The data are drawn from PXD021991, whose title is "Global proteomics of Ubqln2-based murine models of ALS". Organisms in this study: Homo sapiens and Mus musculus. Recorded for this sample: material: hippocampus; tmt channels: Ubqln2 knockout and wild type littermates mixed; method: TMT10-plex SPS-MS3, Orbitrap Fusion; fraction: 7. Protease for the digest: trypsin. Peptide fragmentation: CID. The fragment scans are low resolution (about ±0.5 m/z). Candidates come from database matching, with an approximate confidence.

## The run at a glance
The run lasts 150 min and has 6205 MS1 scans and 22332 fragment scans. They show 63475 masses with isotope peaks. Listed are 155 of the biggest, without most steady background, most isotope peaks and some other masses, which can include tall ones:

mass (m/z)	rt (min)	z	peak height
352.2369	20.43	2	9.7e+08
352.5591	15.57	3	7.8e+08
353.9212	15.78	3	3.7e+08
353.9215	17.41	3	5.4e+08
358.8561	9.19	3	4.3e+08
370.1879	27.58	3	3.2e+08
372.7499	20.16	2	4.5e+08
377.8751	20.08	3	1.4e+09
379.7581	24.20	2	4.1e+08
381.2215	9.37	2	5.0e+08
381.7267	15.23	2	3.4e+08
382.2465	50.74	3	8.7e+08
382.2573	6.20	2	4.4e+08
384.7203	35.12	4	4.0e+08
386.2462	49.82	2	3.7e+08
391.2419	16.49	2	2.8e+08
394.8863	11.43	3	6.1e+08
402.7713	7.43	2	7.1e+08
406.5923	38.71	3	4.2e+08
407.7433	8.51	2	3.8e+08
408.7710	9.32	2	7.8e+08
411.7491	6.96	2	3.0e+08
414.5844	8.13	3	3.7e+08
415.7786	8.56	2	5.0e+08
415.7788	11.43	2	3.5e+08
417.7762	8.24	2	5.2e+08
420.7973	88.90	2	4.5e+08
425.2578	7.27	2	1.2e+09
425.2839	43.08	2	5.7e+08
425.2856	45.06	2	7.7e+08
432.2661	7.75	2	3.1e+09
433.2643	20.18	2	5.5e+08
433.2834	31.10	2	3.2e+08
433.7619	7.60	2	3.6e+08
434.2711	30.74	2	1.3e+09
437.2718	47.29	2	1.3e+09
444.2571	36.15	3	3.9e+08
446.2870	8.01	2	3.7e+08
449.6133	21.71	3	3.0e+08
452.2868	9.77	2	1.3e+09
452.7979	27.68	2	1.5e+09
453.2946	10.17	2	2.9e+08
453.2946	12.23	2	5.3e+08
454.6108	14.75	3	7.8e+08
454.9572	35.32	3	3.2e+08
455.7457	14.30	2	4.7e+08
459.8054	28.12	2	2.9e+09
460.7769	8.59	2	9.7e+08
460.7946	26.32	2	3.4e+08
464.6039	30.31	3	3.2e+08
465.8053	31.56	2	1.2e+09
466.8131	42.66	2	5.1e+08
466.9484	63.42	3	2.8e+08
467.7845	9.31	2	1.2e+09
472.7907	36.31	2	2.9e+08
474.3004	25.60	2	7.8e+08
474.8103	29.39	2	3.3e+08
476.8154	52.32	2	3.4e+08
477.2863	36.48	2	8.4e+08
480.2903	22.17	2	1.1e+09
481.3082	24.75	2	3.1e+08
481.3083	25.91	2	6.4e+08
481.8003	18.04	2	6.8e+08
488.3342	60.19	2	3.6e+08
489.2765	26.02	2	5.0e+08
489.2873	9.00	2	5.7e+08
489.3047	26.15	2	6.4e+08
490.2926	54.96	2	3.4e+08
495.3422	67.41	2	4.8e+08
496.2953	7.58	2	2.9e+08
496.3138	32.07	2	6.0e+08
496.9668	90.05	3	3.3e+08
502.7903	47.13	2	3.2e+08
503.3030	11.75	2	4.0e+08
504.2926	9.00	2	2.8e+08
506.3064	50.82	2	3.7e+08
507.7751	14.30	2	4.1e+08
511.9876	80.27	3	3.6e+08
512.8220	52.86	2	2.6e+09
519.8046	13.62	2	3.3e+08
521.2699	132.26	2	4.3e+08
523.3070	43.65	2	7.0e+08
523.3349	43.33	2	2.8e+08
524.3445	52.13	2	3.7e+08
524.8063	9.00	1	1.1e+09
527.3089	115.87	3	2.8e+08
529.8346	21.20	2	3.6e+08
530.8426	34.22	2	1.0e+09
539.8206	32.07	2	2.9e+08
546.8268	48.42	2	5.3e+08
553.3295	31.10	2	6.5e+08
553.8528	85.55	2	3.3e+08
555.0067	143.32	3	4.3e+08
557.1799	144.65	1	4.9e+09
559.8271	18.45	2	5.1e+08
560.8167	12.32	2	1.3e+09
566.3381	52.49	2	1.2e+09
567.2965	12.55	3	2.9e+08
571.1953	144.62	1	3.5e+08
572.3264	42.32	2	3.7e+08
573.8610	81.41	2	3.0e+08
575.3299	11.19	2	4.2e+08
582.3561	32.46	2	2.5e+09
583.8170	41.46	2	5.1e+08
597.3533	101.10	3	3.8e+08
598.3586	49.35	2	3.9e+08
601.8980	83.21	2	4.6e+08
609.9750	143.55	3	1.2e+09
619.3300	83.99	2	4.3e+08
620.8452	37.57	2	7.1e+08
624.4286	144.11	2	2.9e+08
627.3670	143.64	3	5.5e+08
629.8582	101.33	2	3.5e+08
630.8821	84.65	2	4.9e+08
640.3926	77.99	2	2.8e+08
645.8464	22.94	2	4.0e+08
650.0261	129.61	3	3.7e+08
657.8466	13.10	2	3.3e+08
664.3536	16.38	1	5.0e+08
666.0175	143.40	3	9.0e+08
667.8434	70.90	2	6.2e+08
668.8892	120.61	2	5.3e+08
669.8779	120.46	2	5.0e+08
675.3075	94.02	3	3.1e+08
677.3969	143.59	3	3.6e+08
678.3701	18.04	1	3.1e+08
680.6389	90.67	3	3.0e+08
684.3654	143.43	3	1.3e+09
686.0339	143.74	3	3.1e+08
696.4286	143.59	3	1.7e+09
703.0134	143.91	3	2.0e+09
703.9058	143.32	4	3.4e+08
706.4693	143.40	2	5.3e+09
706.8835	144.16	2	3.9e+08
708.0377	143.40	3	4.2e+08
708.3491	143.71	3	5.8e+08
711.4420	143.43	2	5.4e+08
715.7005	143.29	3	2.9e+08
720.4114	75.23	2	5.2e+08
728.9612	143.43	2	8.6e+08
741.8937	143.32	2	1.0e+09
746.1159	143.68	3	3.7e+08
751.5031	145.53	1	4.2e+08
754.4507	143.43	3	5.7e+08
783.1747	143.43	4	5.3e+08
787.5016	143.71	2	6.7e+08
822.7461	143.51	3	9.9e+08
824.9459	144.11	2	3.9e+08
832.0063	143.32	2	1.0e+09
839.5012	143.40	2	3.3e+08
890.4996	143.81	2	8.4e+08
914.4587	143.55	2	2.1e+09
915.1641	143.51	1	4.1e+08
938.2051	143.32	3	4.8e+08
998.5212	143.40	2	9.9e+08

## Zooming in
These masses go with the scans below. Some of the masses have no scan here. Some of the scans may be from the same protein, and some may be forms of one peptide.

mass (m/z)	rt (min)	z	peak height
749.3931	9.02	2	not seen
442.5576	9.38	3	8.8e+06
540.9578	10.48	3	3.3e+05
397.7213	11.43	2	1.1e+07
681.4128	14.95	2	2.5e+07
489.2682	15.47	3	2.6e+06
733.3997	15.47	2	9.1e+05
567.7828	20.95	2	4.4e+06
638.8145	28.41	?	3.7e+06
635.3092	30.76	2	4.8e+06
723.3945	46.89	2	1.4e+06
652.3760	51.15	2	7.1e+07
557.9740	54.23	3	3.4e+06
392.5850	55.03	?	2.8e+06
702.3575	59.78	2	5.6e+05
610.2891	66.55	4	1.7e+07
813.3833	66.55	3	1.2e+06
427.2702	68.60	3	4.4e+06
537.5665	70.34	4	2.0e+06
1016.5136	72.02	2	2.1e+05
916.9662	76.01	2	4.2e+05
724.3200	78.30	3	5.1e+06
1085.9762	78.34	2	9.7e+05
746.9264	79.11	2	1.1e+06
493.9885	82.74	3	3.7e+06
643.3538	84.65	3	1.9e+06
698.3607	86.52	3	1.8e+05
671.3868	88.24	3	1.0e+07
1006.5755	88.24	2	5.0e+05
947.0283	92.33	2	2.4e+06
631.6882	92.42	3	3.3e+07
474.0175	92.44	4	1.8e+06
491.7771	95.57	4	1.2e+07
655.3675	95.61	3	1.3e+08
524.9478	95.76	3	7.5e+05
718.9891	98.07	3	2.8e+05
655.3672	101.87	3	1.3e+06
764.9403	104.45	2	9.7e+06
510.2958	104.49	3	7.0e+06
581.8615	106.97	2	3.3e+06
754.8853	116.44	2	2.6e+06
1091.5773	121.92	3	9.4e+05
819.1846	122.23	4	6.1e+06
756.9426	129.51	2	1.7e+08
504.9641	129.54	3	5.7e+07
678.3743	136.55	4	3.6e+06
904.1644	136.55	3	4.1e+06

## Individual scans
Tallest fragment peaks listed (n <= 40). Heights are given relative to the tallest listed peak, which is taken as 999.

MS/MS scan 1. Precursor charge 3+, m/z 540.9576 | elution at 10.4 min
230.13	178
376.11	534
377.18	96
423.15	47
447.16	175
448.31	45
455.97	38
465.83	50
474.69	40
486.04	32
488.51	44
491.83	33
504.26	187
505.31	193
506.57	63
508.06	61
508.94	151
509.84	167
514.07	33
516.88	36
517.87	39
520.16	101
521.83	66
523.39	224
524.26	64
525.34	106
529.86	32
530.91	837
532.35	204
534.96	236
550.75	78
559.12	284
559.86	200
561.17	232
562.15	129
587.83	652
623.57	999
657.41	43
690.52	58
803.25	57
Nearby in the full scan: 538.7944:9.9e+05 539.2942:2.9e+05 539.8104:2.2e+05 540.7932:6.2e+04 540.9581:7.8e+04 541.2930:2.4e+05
Annotated peaks:
376.11: y1
447.16: y2
504.26: y3
561.17: y4
517.87: y8(2+)
486.04: b2
803.25: b5
530.91: b7(2+)
587.83: b9(2+)
623.57: b10(2+)
534.96: p-H2O(3+)
377.18: y1+i
448.31: y2+i
ID: (tmt)-QQTSEQEGGAK(tmt) (firm)
Protein: DNA excision repair protein ERCC-6 (Ercc6, F8VPZ5)

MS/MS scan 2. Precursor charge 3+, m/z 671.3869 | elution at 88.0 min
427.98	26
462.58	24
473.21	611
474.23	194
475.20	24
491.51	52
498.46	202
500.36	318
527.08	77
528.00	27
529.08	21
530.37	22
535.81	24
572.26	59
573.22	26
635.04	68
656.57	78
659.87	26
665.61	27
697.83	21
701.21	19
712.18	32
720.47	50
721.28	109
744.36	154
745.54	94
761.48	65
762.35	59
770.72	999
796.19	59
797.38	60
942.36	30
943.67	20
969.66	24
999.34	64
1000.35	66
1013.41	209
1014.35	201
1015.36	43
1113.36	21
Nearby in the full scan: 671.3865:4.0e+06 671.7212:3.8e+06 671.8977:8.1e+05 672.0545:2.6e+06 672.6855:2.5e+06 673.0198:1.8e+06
Annotated peaks:
473.21: y2
572.26: y3
701.21: y4
999.34: y7
500.36: y7(2+)
535.81: y8(2+)
744.36: b5
942.36: b7
1013.41: b8
721.28: b12(2+)
770.72: b13(2+)
498.46: b8-H2O(2+)
474.23: y2+i
573.22: y3+i
745.54: b5+i
ID: (tmt)-SLVSQPTAPNSEVPK(tmt) (firm)
Protein: FERM, ARHGEF and pleckstrin domain-containing protein 1 (Farp1, F8VPU2)

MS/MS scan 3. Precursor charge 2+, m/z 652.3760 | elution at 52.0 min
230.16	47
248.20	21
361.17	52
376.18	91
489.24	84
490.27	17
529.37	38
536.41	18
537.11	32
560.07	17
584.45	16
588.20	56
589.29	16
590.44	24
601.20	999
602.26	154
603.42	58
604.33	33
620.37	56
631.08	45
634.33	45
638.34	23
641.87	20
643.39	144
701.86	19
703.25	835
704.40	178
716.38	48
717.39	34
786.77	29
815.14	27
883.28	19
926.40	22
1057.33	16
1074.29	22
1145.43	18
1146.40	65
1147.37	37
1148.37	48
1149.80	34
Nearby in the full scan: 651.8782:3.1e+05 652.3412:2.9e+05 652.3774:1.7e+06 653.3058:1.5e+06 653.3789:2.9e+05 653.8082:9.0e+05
Annotated peaks:
376.18: y1
601.20: y3
716.38: y4
361.17: b1
489.24: b2
588.20: b3
703.25: b4
926.40: y6-NH3
643.39: p-H2O(2+)
490.27: b2+i
589.29: b3+i
602.26: y3+i
704.40: b4+i
ID: (tmt)-MQVDPQK(tmt) (firm)
Protein: Solute carrier family 25 member 3 (Slc25a3, Q8VEM8)

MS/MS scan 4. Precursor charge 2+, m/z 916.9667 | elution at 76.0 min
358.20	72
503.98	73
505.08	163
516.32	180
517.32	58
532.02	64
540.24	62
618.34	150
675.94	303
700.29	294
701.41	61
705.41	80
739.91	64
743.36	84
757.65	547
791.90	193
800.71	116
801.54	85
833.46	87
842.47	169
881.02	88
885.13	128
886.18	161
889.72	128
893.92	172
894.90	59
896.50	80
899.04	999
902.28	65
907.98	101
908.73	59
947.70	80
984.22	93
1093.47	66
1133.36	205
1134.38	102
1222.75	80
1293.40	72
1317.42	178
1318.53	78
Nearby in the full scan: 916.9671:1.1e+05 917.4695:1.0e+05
Annotated peaks:
540.24: y5
1133.36: y11
1317.42: y13
516.32: b3
700.29: b5
1093.47: b9
1222.75: b10
1293.40: b11
907.98: p-H2O(2+)
517.32: b3+i
701.41: b5+i
1134.38: y11+i
1318.53: y13+i
ID: (tmt)-ASQPSPPAQEAGYSTL (fair)
Protein: Microtubule-associated protein 2 (Map2, P20357), if the peptide is right

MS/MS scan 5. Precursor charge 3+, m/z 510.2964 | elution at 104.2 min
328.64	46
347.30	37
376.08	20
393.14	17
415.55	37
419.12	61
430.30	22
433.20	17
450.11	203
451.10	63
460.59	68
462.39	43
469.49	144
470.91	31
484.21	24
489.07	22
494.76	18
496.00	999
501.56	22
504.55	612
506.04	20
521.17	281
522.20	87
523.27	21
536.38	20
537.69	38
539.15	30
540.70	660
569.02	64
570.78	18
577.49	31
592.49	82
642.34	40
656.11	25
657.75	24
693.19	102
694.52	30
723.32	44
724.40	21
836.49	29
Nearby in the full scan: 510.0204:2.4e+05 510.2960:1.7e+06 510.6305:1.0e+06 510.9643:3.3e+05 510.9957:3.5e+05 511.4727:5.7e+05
Annotated peaks:
393.14: y3
450.11: y4
521.17: y5
693.19: y7
347.30: y7(2+)
723.32: b5
836.49: b6
469.49: b7(2+)
540.70: b9(2+)
642.34: b11(2+)
376.08: y3-NH3
496.00: b8-H2O(2+)
451.10: y4+i
522.20: y5+i
724.40: b5+i
ID: (tmt)-PVSPLLTAAGM(ox)AR (firm)
Protein: Creatine kinase U-type, mitochondrial (Ckmt1, P30275) (or a close relative)

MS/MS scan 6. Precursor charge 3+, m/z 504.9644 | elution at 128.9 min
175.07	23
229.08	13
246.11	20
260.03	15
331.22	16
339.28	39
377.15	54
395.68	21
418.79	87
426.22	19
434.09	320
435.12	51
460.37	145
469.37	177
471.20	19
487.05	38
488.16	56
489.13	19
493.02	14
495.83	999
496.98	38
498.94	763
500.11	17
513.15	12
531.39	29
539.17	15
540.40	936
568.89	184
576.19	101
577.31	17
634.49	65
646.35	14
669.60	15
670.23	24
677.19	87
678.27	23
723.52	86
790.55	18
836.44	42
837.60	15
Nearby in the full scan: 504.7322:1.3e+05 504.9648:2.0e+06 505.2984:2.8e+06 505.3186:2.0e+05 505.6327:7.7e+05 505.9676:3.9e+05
Relative to scan 5, this peptide measures about 16.00 Da lighter. Recurring here: that scan's b5, b6, b7(2+) and b9(2+). Shifted by that mass, divided by the ion's charge: scan 5's b11(2+) to 634.49, y3 to 377.15, y4 to 434.09, y7 to 677.19, y7(2+) to 339.28.
Annotated peaks:
175.07: y1
246.11: y2
377.15: y3
434.09: y4
576.19: y6
677.19: y7
339.28: y7(2+)
395.68: y8(2+)
723.52: b5
836.44: b6
418.79: b6(2+)
469.37: b7(2+)
540.40: b9(2+)
568.89: b10(2+)
634.49: b11(2+)
488.16: y5-NH3
460.37: b7-H2O(2+)
495.83: b8-H2O(2+)
531.39: b9-H2O(2+)
498.94: p-H2O(3+)
435.12: y4+i
489.13: y5-NH3+i
577.31: y6+i
678.27: y7+i
837.60: b6+i
ID: (tmt)-PVSPLLTAAGMAR (firm)
Protein: Creatine kinase U-type, mitochondrial (Ckmt1, P30275) (or a close relative)

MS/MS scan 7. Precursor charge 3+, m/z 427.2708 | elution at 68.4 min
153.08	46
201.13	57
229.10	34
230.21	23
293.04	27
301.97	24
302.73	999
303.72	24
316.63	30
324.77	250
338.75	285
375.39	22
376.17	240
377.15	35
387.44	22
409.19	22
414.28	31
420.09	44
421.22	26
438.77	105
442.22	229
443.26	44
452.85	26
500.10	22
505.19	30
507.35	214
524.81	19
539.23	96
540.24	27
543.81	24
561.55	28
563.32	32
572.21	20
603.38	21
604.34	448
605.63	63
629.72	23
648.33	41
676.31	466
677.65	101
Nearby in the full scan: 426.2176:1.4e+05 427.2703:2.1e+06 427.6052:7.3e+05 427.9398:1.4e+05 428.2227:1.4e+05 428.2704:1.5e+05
Annotated peaks:
376.17: y1
507.35: y2
604.34: y3
302.73: y3(2+)
442.22: b2
539.23: b3
676.31: b4
338.75: b4(2+)
452.85: b6(2+)
414.28: a2
377.15: y1+i
443.26: b2+i
540.24: b3+i
ID: (tmt)-LVPHPMK(tmt) (firm)
Protein: Plexin-C1 (Plxnc1, Q9QZC2)

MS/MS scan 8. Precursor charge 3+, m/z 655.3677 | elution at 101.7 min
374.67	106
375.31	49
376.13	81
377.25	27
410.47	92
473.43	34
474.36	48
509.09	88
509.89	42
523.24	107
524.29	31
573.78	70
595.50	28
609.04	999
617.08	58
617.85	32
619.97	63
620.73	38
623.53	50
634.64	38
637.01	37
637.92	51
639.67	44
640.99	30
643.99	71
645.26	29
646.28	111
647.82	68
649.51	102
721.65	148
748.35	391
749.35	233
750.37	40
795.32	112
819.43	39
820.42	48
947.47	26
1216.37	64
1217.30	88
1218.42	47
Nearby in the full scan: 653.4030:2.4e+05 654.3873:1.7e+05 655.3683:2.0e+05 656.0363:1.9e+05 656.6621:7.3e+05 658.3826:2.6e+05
Annotated peaks:
376.13: y1
523.24: y2
748.35: y5
374.67: y5(2+)
819.43: y6
410.47: y6(2+)
947.47: y7
509.09: b9(2+)
1216.37: b11
609.04: b11(2+)
721.65: b14(2+)
795.32: b15(2+)
649.51: p-H2O(3+)
377.25: y1+i
524.29: y2+i
749.35: y5+i
ID: (tmt)-TTAASGDLAQAPGAFK(tmt) (good)
Protein: Microtubule-associated protein 2 (Map2, P20357)

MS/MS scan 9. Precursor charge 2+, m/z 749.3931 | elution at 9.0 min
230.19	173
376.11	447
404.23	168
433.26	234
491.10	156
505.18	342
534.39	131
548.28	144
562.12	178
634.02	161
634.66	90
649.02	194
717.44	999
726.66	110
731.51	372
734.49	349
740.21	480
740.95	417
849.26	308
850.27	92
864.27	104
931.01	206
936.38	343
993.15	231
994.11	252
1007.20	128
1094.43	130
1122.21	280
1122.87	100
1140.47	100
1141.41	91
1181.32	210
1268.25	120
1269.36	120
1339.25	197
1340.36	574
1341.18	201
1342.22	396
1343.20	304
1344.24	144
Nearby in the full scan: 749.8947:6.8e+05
Annotated peaks:
505.18: y2
634.02: y3
849.26: y5
936.38: y6
1007.20: y7
1094.43: y8
1181.32: y9
404.23: b2
491.10: b3
562.12: b4
649.02: b5
864.27: b7
993.15: b8
1122.21: b9
376.11: y1 or a2
740.21: p-H2O(2+)
850.27: y5+i
ID: (tmt)-SSSASSQEEK(tmt) (firm)
Protein: Tuberin (Tsc2, Q61037)

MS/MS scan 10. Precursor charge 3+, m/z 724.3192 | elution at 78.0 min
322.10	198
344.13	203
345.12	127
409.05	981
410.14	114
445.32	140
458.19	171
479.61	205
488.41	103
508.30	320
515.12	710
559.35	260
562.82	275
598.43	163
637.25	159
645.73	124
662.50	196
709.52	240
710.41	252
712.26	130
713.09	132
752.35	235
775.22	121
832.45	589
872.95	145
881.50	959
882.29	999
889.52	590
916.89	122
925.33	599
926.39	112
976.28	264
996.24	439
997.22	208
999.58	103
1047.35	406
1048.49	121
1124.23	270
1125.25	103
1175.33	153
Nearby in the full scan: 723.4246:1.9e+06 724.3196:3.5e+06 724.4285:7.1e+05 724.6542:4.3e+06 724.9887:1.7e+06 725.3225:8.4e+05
Annotated peaks:
322.10: y2
409.05: y3
508.30: y4
637.25: y5
752.35: y6
881.50: y7
996.24: y8
1124.23: y9
562.82: y9(2+)
598.43: y10(2+)
889.52: b5
445.32: b5(2+)
976.28: b6
1047.35: b7
1175.33: b8
645.73: b9(2+)
710.41: b10(2+)
832.45: b12(2+)
882.29: b13(2+)
925.33: b14(2+)
872.95: b13-H2O(2+)
410.14: y3+i
997.22: y8+i
1048.49: b7+i
1125.25: y9+i
ID: (tmt)-AM(ox)YDYSAQDEDEVSFR (firm)
Protein: LIM zinc-binding domain-containing Nebulette (Nebl, Q9DC07)

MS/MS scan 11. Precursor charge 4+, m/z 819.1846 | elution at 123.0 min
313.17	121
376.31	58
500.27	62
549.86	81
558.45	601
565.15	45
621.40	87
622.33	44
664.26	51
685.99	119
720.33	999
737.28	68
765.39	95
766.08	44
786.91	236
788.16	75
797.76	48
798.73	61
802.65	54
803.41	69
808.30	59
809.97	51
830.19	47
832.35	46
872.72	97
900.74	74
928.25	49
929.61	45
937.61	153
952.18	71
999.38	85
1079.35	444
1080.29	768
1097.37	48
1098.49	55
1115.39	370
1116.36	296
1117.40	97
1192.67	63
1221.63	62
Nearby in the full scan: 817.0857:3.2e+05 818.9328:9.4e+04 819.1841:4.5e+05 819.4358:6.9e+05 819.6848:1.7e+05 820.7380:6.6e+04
Annotated peaks:
376.31: y1
664.26: y4
832.35: y6
1115.39: y9
558.45: y9(2+)
765.39: y11(2+)
952.18: y14(2+)
928.25: b7
999.38: b8
621.40: b10(2+)
685.99: b11(2+)
872.72: b14(2+)
900.74: b15(2+)
1079.35: b16(2+)
1192.67: b18(2+)
1097.37: y9-H2O
1098.49: y9-NH3
798.73: b13-H2O(2+)
1116.36: y9+i
ID: (tmt)-ASNELALAELEEDEGK(tmt)PEGPANSSK(tmt) picked at isotope +1 (firm)
Protein: Ras-related protein Rab-15 (Rab15, Q8K386)

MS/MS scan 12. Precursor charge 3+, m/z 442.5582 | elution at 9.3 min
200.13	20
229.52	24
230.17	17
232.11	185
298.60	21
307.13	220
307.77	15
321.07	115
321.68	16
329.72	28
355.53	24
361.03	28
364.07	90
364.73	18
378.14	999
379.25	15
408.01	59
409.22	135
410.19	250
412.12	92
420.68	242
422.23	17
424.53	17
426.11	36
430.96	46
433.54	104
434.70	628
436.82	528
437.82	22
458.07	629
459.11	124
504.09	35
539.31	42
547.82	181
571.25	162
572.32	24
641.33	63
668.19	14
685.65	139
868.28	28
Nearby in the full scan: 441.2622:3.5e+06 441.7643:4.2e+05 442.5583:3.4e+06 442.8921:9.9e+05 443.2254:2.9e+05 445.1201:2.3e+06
Annotated peaks:
232.11: y2
361.03: y3
458.07: y4
229.52: y4(2+)
571.25: y5
412.12: y7(2+)
504.09: b2
641.33: b3
321.07: b3(2+)
378.14: b4(2+)
868.28: b5
434.70: b5(2+)
547.82: b7(2+)
436.82: p-H2O(3+)
459.11: y4+i
572.32: y5+i
ID: (tmt)-NC(cam)HNLPEGR (firm)
Protein: Scrapie-responsive protein 1 (Scrg1, O88745)

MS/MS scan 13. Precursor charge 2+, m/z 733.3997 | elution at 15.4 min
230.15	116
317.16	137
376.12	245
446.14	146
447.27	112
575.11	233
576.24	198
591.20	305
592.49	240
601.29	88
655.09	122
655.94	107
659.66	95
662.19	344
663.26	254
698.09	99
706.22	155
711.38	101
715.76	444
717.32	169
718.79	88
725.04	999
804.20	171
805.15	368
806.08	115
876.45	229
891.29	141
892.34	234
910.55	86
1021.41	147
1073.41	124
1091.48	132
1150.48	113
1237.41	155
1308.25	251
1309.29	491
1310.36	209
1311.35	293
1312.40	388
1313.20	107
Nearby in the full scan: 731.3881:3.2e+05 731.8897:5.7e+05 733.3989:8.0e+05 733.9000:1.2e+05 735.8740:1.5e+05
Annotated peaks:
376.12: y1
591.20: y3
891.29: y7
317.16: b1
575.11: b3
804.20: b6
1073.41: b9-NH3
446.14: b2 or y7(2+)
662.19: b4 or y4
725.04: p-NH3(2+)
ID: (tmt)-SEESAAASQK(tmt) (firm)
Protein: Tubby-related protein 3 (Tulp3, O88413)

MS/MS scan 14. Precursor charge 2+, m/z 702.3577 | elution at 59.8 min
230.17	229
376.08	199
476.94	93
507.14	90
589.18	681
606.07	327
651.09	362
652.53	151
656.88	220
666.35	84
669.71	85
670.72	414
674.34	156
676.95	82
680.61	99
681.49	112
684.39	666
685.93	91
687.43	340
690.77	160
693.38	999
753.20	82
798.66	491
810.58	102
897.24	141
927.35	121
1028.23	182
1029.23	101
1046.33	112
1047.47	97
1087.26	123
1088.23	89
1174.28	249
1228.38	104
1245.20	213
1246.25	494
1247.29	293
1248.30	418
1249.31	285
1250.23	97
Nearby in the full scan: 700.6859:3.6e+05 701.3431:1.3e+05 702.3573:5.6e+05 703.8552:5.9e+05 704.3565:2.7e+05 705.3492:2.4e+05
Annotated peaks:
376.08: y1
507.14: y2
651.09: y4
927.35: y6
1087.26: y7
476.94: b2
606.07: b3
753.20: b4
897.24: b6
1028.23: b7
693.38: p-H2O(2+)
1029.23: b7+i
1088.23: y7+i
ID: (tmt)-SC(cam)EFGSMK(tmt) (firm)
Protein: Solute carrier family 25 member 3 (Slc25a3, Q8VEM8)

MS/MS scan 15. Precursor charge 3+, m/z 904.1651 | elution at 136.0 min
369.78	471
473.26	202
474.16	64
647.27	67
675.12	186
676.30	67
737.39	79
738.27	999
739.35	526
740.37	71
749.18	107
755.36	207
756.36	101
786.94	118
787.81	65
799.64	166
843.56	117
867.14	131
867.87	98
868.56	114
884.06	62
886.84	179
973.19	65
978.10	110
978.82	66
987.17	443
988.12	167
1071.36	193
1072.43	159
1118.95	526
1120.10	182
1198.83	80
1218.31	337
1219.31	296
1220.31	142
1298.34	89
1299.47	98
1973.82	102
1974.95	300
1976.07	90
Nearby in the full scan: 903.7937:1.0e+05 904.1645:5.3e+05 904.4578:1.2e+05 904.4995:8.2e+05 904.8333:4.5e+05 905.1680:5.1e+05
Annotated peaks:
473.26: y2
738.27: y5
369.78: y5(2+)
867.14: y6
675.12: b4
1071.36: b8
1218.31: b9
786.94: b13(2+)
843.56: b14(2+)
886.84: b15(2+)
987.17: b17(2+)
755.36: b5-NH3
1298.34: b10-NH3
749.18: b12-H2O(2+)
978.10: b17-H2O(2+)
647.27: a4
474.16: y2+i
676.30: b4+i
739.35: y5+i
756.36: b5-NH3+i
1072.43: b8+i
1219.31: b9+i
ID: (tmt)-QSTEPSIVM(ox)PSIGLSAEPPAPK(tmt) (good)
Protein: Microtubule-associated protein 2 (Map2, P20357)

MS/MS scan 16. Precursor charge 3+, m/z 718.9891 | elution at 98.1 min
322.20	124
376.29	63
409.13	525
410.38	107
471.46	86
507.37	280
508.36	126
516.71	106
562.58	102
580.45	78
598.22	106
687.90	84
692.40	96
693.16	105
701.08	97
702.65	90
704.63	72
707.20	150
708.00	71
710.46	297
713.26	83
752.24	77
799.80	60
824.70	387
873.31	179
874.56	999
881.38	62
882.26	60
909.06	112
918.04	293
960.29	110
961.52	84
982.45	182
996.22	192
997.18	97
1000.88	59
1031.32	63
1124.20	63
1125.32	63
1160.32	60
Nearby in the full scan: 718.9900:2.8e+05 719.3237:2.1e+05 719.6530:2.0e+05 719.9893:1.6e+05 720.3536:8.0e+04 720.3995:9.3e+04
Compared with scan 10, the neutral mass is about 15.99 Da lighter. The peaks in common include scan 10's y2, y3, y6, y7, y8, y9, y9(2+) and y10(2+). Moved by the same mass, divided by the ion's charge: scan 10's b5 to 873.31, b6 to 960.29, b7 to 1031.32, b10(2+) to 702.65, b12(2+) to 824.70.
Annotated peaks:
322.20: y2
409.13: y3
752.24: y6
881.38: y7
996.22: y8
1124.20: y9
562.58: y9(2+)
598.22: y10(2+)
710.46: b4
873.31: b5
960.29: b6
1031.32: b7
580.45: b8(2+)
702.65: b10(2+)
824.70: b12(2+)
693.16: b10-H2O(2+) or b4-NH3
713.26: p-H2O(3+)
997.18: y8+i
ID: (tmt)-AMYDYSAQDEDEVSFR (firm)
Protein: LIM zinc-binding domain-containing Nebulette (Nebl, Q9DC07)

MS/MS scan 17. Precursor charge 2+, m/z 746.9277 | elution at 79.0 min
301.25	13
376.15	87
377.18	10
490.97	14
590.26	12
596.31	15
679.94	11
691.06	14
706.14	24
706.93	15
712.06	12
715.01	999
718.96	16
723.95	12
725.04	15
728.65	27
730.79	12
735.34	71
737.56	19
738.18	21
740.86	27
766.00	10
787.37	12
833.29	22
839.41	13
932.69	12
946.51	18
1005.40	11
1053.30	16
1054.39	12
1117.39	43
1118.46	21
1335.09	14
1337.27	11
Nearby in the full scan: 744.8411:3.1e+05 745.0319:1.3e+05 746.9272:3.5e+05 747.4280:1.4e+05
Annotated peaks:
376.15: y1
833.29: y5
1117.39: b8
377.18: y1+i
1118.46: b8+i
ID: (tmt)-AM(ox)VLNEVDK(tmt) (good)
Protein: Oxysterol-binding protein-related protein 1 (Osbpl1a, Q91XL9)

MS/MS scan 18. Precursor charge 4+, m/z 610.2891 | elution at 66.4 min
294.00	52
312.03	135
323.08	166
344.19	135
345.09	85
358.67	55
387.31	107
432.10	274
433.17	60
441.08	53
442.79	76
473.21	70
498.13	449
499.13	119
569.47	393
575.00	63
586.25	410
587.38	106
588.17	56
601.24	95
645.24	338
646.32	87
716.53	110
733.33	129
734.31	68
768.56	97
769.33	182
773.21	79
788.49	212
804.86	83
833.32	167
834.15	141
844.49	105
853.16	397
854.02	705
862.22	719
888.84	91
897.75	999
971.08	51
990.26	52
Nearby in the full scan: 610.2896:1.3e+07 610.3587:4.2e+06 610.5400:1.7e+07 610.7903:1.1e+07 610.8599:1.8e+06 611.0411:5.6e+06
Annotated peaks:
312.03: y2
441.08: y3
498.13: y4
645.24: y5
323.08: y5(2+)
358.67: y6(2+)
773.21: y7
804.86: y13(2+)
569.47: y14(3+)
344.19: b1
586.25: b4
733.33: b5
769.33: b11(2+)
833.32: b12(2+)
862.22: b13(2+)
897.75: b14(2+)
971.08: b15(2+)
844.49: y14-H2O(2+)
387.31: y7(2+) or a2
853.16: y14(2+) or b13-H2O(2+)
888.84: b14-NH3(2+) or b14-H2O(2+)
499.13: y4+i
587.38: b4+i
646.32: y5+i
734.31: b5+i
ID: (tmt)-NANGFPYREEEEGAFGEHR (firm)
Protein: Microtubule-associated protein 2 (Map2, P20357)

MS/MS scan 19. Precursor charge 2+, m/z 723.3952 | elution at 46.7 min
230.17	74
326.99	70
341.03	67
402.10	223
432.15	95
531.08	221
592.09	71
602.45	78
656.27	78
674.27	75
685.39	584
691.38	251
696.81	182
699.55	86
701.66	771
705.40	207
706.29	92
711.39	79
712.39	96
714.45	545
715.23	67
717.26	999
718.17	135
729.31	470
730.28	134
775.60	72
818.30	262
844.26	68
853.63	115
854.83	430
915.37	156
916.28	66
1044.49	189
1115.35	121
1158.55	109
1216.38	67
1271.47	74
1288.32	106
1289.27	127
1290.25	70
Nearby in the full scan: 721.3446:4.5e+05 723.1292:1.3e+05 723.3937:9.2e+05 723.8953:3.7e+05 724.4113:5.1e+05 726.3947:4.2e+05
Annotated peaks:
402.10: y3
729.31: y6
844.26: y7
1115.35: y10
432.15: b2
717.26: b5
818.30: b6
1044.49: b8
1158.55: b9
1271.47: b10
711.39: y6-H2O
531.08: y4 or b3
915.37: y8 or b7
714.45: p-H2O(2+)
718.17: b5+i
730.28: y6+i
ID: (tmt)-TTVADTPENLR (firm)
Protein: LIM zinc-binding domain-containing Nebulette (Nebl, Q9DC07)

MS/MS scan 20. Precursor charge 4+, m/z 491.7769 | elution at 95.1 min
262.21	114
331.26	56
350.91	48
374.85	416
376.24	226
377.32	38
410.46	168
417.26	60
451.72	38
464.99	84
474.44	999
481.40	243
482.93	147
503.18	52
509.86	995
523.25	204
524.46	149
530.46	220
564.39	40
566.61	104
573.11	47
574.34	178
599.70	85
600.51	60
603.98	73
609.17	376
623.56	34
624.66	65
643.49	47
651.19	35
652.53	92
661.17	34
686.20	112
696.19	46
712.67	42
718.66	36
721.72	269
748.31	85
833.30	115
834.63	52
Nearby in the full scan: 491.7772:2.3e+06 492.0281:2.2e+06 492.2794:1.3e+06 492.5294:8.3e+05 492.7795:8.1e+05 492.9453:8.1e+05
The same neutral mass as scan 8, in a different charge state, but 7 min earlier. Recurring here: that scan's b11(2+), b14(2+), y1, y2, y5, y5(2+) and y6(2+).
Annotated peaks:
376.24: y1
523.25: y2
262.21: y2(2+)
651.19: y4
748.31: y5
374.85: y5(2+)
410.46: y6(2+)
474.44: y7(2+)
509.86: y8(2+)
566.61: y9(2+)
652.53: y11(2+)
503.18: b3
574.34: b4
661.17: b5
833.30: b7
609.17: b11(2+)
686.20: b13(2+)
721.72: b14(2+)
564.39: b10-H2O(2+)
599.70: b11-H2O(2+)
377.32: y1+i
ID: (tmt)-TTAASGDLAQAPGAFK(tmt) (firm)
Protein: Microtubule-associated protein 2 (Map2, P20357)

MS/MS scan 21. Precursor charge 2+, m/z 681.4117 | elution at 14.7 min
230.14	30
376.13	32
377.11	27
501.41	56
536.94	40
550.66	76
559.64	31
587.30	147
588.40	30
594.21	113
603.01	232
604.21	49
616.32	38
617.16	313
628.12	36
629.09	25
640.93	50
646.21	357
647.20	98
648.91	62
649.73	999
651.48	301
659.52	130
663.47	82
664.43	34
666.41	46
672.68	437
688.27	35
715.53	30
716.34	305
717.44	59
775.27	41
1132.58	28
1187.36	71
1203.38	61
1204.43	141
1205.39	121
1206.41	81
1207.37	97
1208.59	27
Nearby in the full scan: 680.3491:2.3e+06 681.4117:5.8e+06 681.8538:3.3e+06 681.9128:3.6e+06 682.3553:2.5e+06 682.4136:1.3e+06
Annotated peaks:
646.21: y6
775.27: y7
587.30: b1
716.34: b2
594.21: b7(2+)
628.12: y6-H2O
688.27: a2
672.68: p-H2O(2+)
588.40: b1+i
647.20: y6+i
717.44: b2+i
ID: (tmt)-K(tmt)EPSTVSR (firm)
Protein: Microtubule-associated protein 2 (Map2, P20357)

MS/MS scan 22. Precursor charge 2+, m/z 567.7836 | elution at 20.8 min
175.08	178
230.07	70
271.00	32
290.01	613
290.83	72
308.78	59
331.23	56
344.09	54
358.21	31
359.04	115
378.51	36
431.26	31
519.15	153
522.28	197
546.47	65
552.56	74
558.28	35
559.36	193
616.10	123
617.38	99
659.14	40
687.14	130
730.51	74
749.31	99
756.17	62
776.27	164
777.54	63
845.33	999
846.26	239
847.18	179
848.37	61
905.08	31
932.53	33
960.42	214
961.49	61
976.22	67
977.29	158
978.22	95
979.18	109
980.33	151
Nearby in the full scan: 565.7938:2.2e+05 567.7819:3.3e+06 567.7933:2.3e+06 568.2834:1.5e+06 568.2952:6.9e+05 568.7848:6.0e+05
Annotated peaks:
175.08: y1
308.78: y5(2+)
776.27: y6
359.04: b1
687.14: b4
960.42: b6
271.00: y2-NH3
331.23: a1
659.14: a4
519.15: b2 or y4
616.10: b3 or y5
961.49: b6+i
ID: (tmt)-EC(cam)PAC(cam)IR (firm)
Protein: Plexin-C1 (Plxnc1, Q9QZC2)

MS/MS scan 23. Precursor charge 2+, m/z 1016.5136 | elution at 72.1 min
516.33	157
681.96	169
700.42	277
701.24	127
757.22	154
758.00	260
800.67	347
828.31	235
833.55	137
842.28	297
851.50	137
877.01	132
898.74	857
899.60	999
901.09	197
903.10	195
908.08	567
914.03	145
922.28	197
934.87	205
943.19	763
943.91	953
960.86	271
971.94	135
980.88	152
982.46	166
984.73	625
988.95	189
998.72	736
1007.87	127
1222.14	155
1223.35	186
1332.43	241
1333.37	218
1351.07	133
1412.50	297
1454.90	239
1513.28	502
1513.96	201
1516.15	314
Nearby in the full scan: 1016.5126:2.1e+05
Annotated peaks:
1332.43: y13
516.33: b3
700.42: b5
922.28: y9-NH3
701.24: b5+i
1333.37: y13+i
ID: (tmt)-ASQPSPPAQEAGYSTLAQ (fair)
Protein: Microtubule-associated protein 2 (Map2, P20357), if the peptide is right

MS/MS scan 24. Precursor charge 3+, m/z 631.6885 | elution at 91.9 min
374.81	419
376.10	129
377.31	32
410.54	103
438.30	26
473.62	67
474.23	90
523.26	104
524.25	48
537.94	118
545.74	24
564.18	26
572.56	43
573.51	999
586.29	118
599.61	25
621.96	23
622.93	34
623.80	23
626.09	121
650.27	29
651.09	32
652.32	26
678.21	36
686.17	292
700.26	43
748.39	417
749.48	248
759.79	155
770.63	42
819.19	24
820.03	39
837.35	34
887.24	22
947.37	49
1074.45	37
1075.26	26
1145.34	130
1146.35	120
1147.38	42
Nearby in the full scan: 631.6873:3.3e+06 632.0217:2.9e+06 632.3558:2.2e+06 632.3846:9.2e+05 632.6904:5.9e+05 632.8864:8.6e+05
Annotated peaks:
376.10: y1
523.26: y2
651.09: y4
748.39: y5
374.81: y5(2+)
819.19: y6
410.54: y6(2+)
947.37: y7
438.30: b7(2+)
473.62: b8(2+)
1074.45: b9
537.94: b9(2+)
1145.34: b10
573.51: b10(2+)
621.96: b11(2+)
650.27: b12(2+)
686.17: b13(2+)
759.79: b14(2+)
564.18: b10-H2O(2+)
524.25: y2+i
749.48: y5+i
1075.26: b9+i
ID: (tmt)-TTASGDLAQAPGAFK(tmt) (firm)
Protein: a variant or close relative of Microtubule-associated protein 2 (Map2, P20357)

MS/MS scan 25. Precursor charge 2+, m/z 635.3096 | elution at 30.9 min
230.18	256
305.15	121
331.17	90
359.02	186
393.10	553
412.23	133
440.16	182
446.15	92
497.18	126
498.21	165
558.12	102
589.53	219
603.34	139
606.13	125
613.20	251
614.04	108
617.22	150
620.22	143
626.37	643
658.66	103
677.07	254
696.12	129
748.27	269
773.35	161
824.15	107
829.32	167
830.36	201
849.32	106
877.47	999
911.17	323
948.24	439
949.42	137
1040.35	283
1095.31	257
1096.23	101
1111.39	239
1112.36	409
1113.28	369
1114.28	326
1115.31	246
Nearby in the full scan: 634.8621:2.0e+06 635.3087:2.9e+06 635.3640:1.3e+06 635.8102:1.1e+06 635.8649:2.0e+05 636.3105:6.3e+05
Annotated peaks:
393.10: y3
824.15: y7
911.17: y8
359.02: b1
446.15: b2
606.13: b3
677.07: b4
748.27: b5
877.47: b6
948.24: b7
1095.31: b8
331.17: a1
626.37: p-H2O(2+)
949.42: b7+i
1096.23: b8+i
ID: (tmt)-ESC(cam)AAEAFR (firm)
Protein: Tuberin (Tsc2, Q61037)

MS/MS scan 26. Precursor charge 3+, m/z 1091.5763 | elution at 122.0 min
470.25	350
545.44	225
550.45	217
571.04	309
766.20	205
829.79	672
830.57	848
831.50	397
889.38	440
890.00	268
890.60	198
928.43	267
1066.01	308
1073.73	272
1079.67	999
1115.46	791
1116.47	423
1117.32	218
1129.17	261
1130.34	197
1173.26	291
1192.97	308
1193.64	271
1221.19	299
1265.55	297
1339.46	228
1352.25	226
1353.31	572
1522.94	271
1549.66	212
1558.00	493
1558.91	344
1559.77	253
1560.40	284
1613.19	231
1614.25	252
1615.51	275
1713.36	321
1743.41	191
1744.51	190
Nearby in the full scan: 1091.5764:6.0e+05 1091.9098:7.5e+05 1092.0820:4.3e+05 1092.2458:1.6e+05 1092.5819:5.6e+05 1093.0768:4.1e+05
Annotated peaks:
550.45: y3
889.38: y7
1115.46: y9
829.79: y12(2+)
1173.26: y18(2+)
1265.55: y20(2+)
928.43: b7
1079.67: b16(2+)
1192.97: b18(2+)
1221.19: b19(2+)
1353.31: b22-H2O(2+)
1116.47: y9+i
ID: (tmt)-ASNELALAELEEDEGK(tmt)PEGPANSSK(tmt) (good)
Protein: Ras-related protein Rab-15 (Rab15, Q8K386)

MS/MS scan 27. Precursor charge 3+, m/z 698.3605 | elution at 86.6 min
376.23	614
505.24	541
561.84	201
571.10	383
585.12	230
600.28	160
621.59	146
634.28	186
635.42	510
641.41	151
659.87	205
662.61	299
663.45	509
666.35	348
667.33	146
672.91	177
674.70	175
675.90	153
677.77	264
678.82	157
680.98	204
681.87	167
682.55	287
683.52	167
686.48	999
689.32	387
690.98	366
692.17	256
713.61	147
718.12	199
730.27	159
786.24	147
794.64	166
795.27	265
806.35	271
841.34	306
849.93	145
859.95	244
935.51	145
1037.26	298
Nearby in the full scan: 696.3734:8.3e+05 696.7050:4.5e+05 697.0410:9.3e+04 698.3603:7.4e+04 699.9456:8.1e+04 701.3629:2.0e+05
Annotated peaks:
376.23: y1
505.24: y2
634.28: y3
806.35: y5
935.51: y6
690.98: y11(2+)
600.28: b4
841.34: b7
730.27: b13(2+)
795.27: b14(2+)
635.42: b11-H2O(2+)
ID: (tmt)-LEGALGADTTEDGEEK(tmt) (firm)
Protein: Myoferlin (Myof, Q69ZN7)

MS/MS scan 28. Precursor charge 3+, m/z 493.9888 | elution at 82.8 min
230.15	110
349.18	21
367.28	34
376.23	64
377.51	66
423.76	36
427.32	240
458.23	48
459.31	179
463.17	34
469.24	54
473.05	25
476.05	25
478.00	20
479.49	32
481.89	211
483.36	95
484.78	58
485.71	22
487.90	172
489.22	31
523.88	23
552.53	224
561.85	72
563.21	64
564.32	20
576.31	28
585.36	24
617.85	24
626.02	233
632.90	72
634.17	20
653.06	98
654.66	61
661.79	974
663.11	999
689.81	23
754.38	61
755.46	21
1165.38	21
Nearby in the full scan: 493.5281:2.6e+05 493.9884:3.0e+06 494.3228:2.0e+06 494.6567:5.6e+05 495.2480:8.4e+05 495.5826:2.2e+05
Annotated peaks:
376.23: y1
367.28: y2(2+)
423.76: y3(2+)
459.31: y4(2+)
523.88: y5(2+)
552.53: y6(2+)
563.21: b3
634.17: b4
349.18: a1
487.90: p-H2O(3+)
564.32: b3+i
ID: (tmt)-FGEALK(tmt)K(tmt) (good)
Protein: N-alpha-acetyltransferase 15, NatA auxiliary subunit (Naa15, Q80UM3)

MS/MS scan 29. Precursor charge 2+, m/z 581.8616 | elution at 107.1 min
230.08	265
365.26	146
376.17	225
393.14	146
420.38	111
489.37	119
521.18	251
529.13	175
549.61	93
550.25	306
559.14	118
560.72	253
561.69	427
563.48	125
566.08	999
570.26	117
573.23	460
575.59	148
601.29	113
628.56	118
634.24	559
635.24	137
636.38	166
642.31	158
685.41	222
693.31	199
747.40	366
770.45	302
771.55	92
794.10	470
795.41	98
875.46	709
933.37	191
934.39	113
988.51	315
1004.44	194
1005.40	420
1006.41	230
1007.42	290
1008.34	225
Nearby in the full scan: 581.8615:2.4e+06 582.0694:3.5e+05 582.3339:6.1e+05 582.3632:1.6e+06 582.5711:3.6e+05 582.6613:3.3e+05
Annotated peaks:
529.13: y4
642.31: y5
770.45: y6
393.14: b1
521.18: b2
634.24: b3
747.40: b4
875.46: b5
988.51: b6
365.26: a1
573.23: p-H2O(2+)
635.24: b3+i
771.55: y6+i
ID: (tmt)-YQLLQLR (firm)
Protein: N-alpha-acetyltransferase 15, NatA auxiliary subunit (Naa15, Q80UM3) (or a close relative)

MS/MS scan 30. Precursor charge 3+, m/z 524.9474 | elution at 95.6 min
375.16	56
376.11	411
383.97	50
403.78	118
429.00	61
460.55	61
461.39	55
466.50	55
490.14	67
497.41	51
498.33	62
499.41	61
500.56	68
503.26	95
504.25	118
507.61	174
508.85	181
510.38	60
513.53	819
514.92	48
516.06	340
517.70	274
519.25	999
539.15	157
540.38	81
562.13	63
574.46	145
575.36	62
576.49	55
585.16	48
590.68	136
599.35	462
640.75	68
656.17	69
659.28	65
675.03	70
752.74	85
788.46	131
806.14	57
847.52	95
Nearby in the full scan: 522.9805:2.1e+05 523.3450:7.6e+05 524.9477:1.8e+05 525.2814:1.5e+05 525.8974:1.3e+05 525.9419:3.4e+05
Annotated peaks:
376.11: y1
539.15: y2
514.92: y6(2+)
659.28: b4
806.14: b5
403.78: b5(2+)
517.70: b7(2+)
599.35: b8(2+)
508.85: b7-H2O(2+)
519.25: p-H2O(3+)
ID: (tmt)-MALNM(ox)NNYK(tmt) (fair); (tmt)-M(ox)ALNMNNYK(tmt) (speculative)
Localization is not certain.
Protein: LIM zinc-binding domain-containing Nebulette (Nebl, Q9DC07)

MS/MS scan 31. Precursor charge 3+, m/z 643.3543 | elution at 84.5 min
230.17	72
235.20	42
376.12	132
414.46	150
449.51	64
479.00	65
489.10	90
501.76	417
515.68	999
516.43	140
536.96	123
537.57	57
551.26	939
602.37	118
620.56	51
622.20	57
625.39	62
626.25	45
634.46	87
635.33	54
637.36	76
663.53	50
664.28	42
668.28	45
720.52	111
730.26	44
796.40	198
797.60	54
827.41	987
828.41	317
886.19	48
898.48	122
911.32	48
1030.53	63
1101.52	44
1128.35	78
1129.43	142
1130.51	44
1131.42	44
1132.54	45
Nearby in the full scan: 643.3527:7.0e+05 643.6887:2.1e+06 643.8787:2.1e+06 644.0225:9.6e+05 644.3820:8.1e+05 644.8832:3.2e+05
Annotated peaks:
376.12: y1
489.10: y2
602.37: y3
730.26: y5
827.41: y6
414.46: y6(2+)
898.48: y7
1132.54: y9
668.28: b3
796.40: b4
1030.53: b6
515.68: b6(2+)
1101.52: b7
551.26: b7(2+)
720.52: b11(2+)
637.36: p-H2O(3+)
828.41: y6+i
ID: (tmt)-DYC(cam)QPHAPGALLK(tmt) (firm)
Protein: L-fucose kinase (Fcsk, Q7TMC8)

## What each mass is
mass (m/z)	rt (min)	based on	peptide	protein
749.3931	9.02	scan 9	(tmt)-SSSASSQEEK(tmt)	Tsc2
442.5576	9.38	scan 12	(tmt)-NC(cam)HNLPEGR	Scrg1
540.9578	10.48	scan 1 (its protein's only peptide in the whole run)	(tmt)-QQTSEQEGGAK(tmt)	Ercc6 (rests on one peptide)
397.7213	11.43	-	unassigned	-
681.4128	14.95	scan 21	(tmt)-K(tmt)EPSTVSR	Map2
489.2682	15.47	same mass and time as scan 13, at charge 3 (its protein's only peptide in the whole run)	(tmt)-SEESAAASQK(tmt)	Tulp3 (rests on one peptide)
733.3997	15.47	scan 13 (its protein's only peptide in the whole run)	(tmt)-SEESAAASQK(tmt)	Tulp3 (rests on one peptide)
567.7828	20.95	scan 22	(tmt)-EC(cam)PAC(cam)IR	Plxnc1
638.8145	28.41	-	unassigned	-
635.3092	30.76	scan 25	(tmt)-ESC(cam)AAEAFR	Tsc2
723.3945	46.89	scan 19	(tmt)-TTVADTPENLR	Nebl
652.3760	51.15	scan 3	(tmt)-MQVDPQK(tmt)	Slc25a3
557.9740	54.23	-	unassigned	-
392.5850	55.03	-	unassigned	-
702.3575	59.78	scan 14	(tmt)-SC(cam)EFGSMK(tmt)	Slc25a3
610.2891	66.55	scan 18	(tmt)-NANGFPYREEEEGAFGEHR	Map2
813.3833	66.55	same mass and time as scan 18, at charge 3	(tmt)-NANGFPYREEEEGAFGEHR	Map2
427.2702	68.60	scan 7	(tmt)-LVPHPMK(tmt)	Plxnc1
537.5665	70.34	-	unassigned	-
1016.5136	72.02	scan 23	(tmt)-ASQPSPPAQEAGYSTLAQ (uncertain)	Map2, if the peptide is right
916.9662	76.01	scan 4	(tmt)-ASQPSPPAQEAGYSTL (uncertain)	Map2, if the peptide is right
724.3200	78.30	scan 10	(tmt)-AM(ox)YDYSAQDEDEVSFR	Nebl
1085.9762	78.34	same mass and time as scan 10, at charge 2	(tmt)-AM(ox)YDYSAQDEDEVSFR	Nebl
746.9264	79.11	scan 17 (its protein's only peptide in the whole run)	(tmt)-AM(ox)VLNEVDK(tmt)	Osbpl1a (rests on one peptide)
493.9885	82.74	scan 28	(tmt)-FGEALK(tmt)K(tmt)	Naa15
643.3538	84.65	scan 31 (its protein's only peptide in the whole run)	(tmt)-DYC(cam)QPHAPGALLK(tmt)	Fcsk (rests on one peptide)
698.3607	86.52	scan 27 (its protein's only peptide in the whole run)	(tmt)-LEGALGADTTEDGEEK(tmt)	Myof (rests on one peptide)
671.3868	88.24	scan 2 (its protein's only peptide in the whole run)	(tmt)-SLVSQPTAPNSEVPK(tmt)	Farp1 (rests on one peptide)
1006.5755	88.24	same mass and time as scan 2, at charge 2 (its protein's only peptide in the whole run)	(tmt)-SLVSQPTAPNSEVPK(tmt)	Farp1 (rests on one peptide)
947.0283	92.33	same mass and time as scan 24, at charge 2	(tmt)-TTASGDLAQAPGAFK(tmt)	a variant or close relative of Map2
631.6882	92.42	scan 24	(tmt)-TTASGDLAQAPGAFK(tmt)	a variant or close relative of Map2
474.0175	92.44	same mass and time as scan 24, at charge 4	(tmt)-TTASGDLAQAPGAFK(tmt)	a variant or close relative of Map2
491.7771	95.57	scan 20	(tmt)-TTAASGDLAQAPGAFK(tmt)	Map2
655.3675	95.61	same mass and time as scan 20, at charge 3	(tmt)-TTAASGDLAQAPGAFK(tmt)	Map2
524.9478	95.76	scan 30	(tmt)-MALNM(ox)NNYK(tmt) (site uncertain)	Nebl
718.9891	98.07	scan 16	(tmt)-AMYDYSAQDEDEVSFR	Nebl
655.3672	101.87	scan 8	(tmt)-TTAASGDLAQAPGAFK(tmt)	Map2
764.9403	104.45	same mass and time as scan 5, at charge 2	(tmt)-PVSPLLTAAGM(ox)AR	Ckmt1 (or a close relative)
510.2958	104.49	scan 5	(tmt)-PVSPLLTAAGM(ox)AR	Ckmt1 (or a close relative)
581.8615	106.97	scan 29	(tmt)-YQLLQLR	Naa15 (or a close relative)
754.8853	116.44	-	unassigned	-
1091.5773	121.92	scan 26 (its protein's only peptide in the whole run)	(tmt)-ASNELALAELEEDEGK(tmt)PEGPANSSK(tmt)	Rab15 (rests on one peptide)
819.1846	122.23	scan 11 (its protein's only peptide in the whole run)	(tmt)-ASNELALAELEEDEGK(tmt)PEGPANSSK(tmt) picked at isotope +1	Rab15 (rests on one peptide)
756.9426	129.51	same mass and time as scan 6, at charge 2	(tmt)-PVSPLLTAAGMAR	Ckmt1 (or a close relative)
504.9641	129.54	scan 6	(tmt)-PVSPLLTAAGMAR	Ckmt1 (or a close relative)
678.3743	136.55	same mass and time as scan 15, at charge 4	(tmt)-QSTEPSIVM(ox)PSIGLSAEPPAPK(tmt)	Map2
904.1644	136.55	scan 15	(tmt)-QSTEPSIVM(ox)PSIGLSAEPPAPK(tmt)	Map2

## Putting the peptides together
- Scans 3 and 14: 2 peptides of Solute carrier family 25 member 3 (Slc25a3, Q8VEM8). These scans cover residues 51-58 and 88-94 of its 357 residues.
- Scans 7 and 22: 2 peptides of Plexin-C1 (Plxnc1, Q9QZC2). These scans cover residues 429-435 and 596-602 of its 1574 residues.
- Scans 8, 15, 18, 20, 21 and 24: 5 peptides of Microtubule-associated protein 2 (Map2, P20357) or of its close relatives. Scans 4 and 23 may belong here too.
- Scans 9 and 25: 2 peptides of Tuberin (Tsc2, Q61037). These scans cover residues 968-976 and 1338-1347 of its 1814 residues.
- Scans 10, 16, 19 and 30: 3 peptides of LIM zinc-binding domain-containing Nebulette (Nebl, Q9DC07). These scans cover residues 37-45, 63-73 and 217-232 of its 270 residues.
- Scans 28 and 29: 2 peptides of N-alpha-acetyltransferase 15, NatA auxiliary subunit (Naa15, Q80UM3). These scans cover residues 138-144 and 501-507 of its 865 residues. 1 of the peptides could also come from a close relative.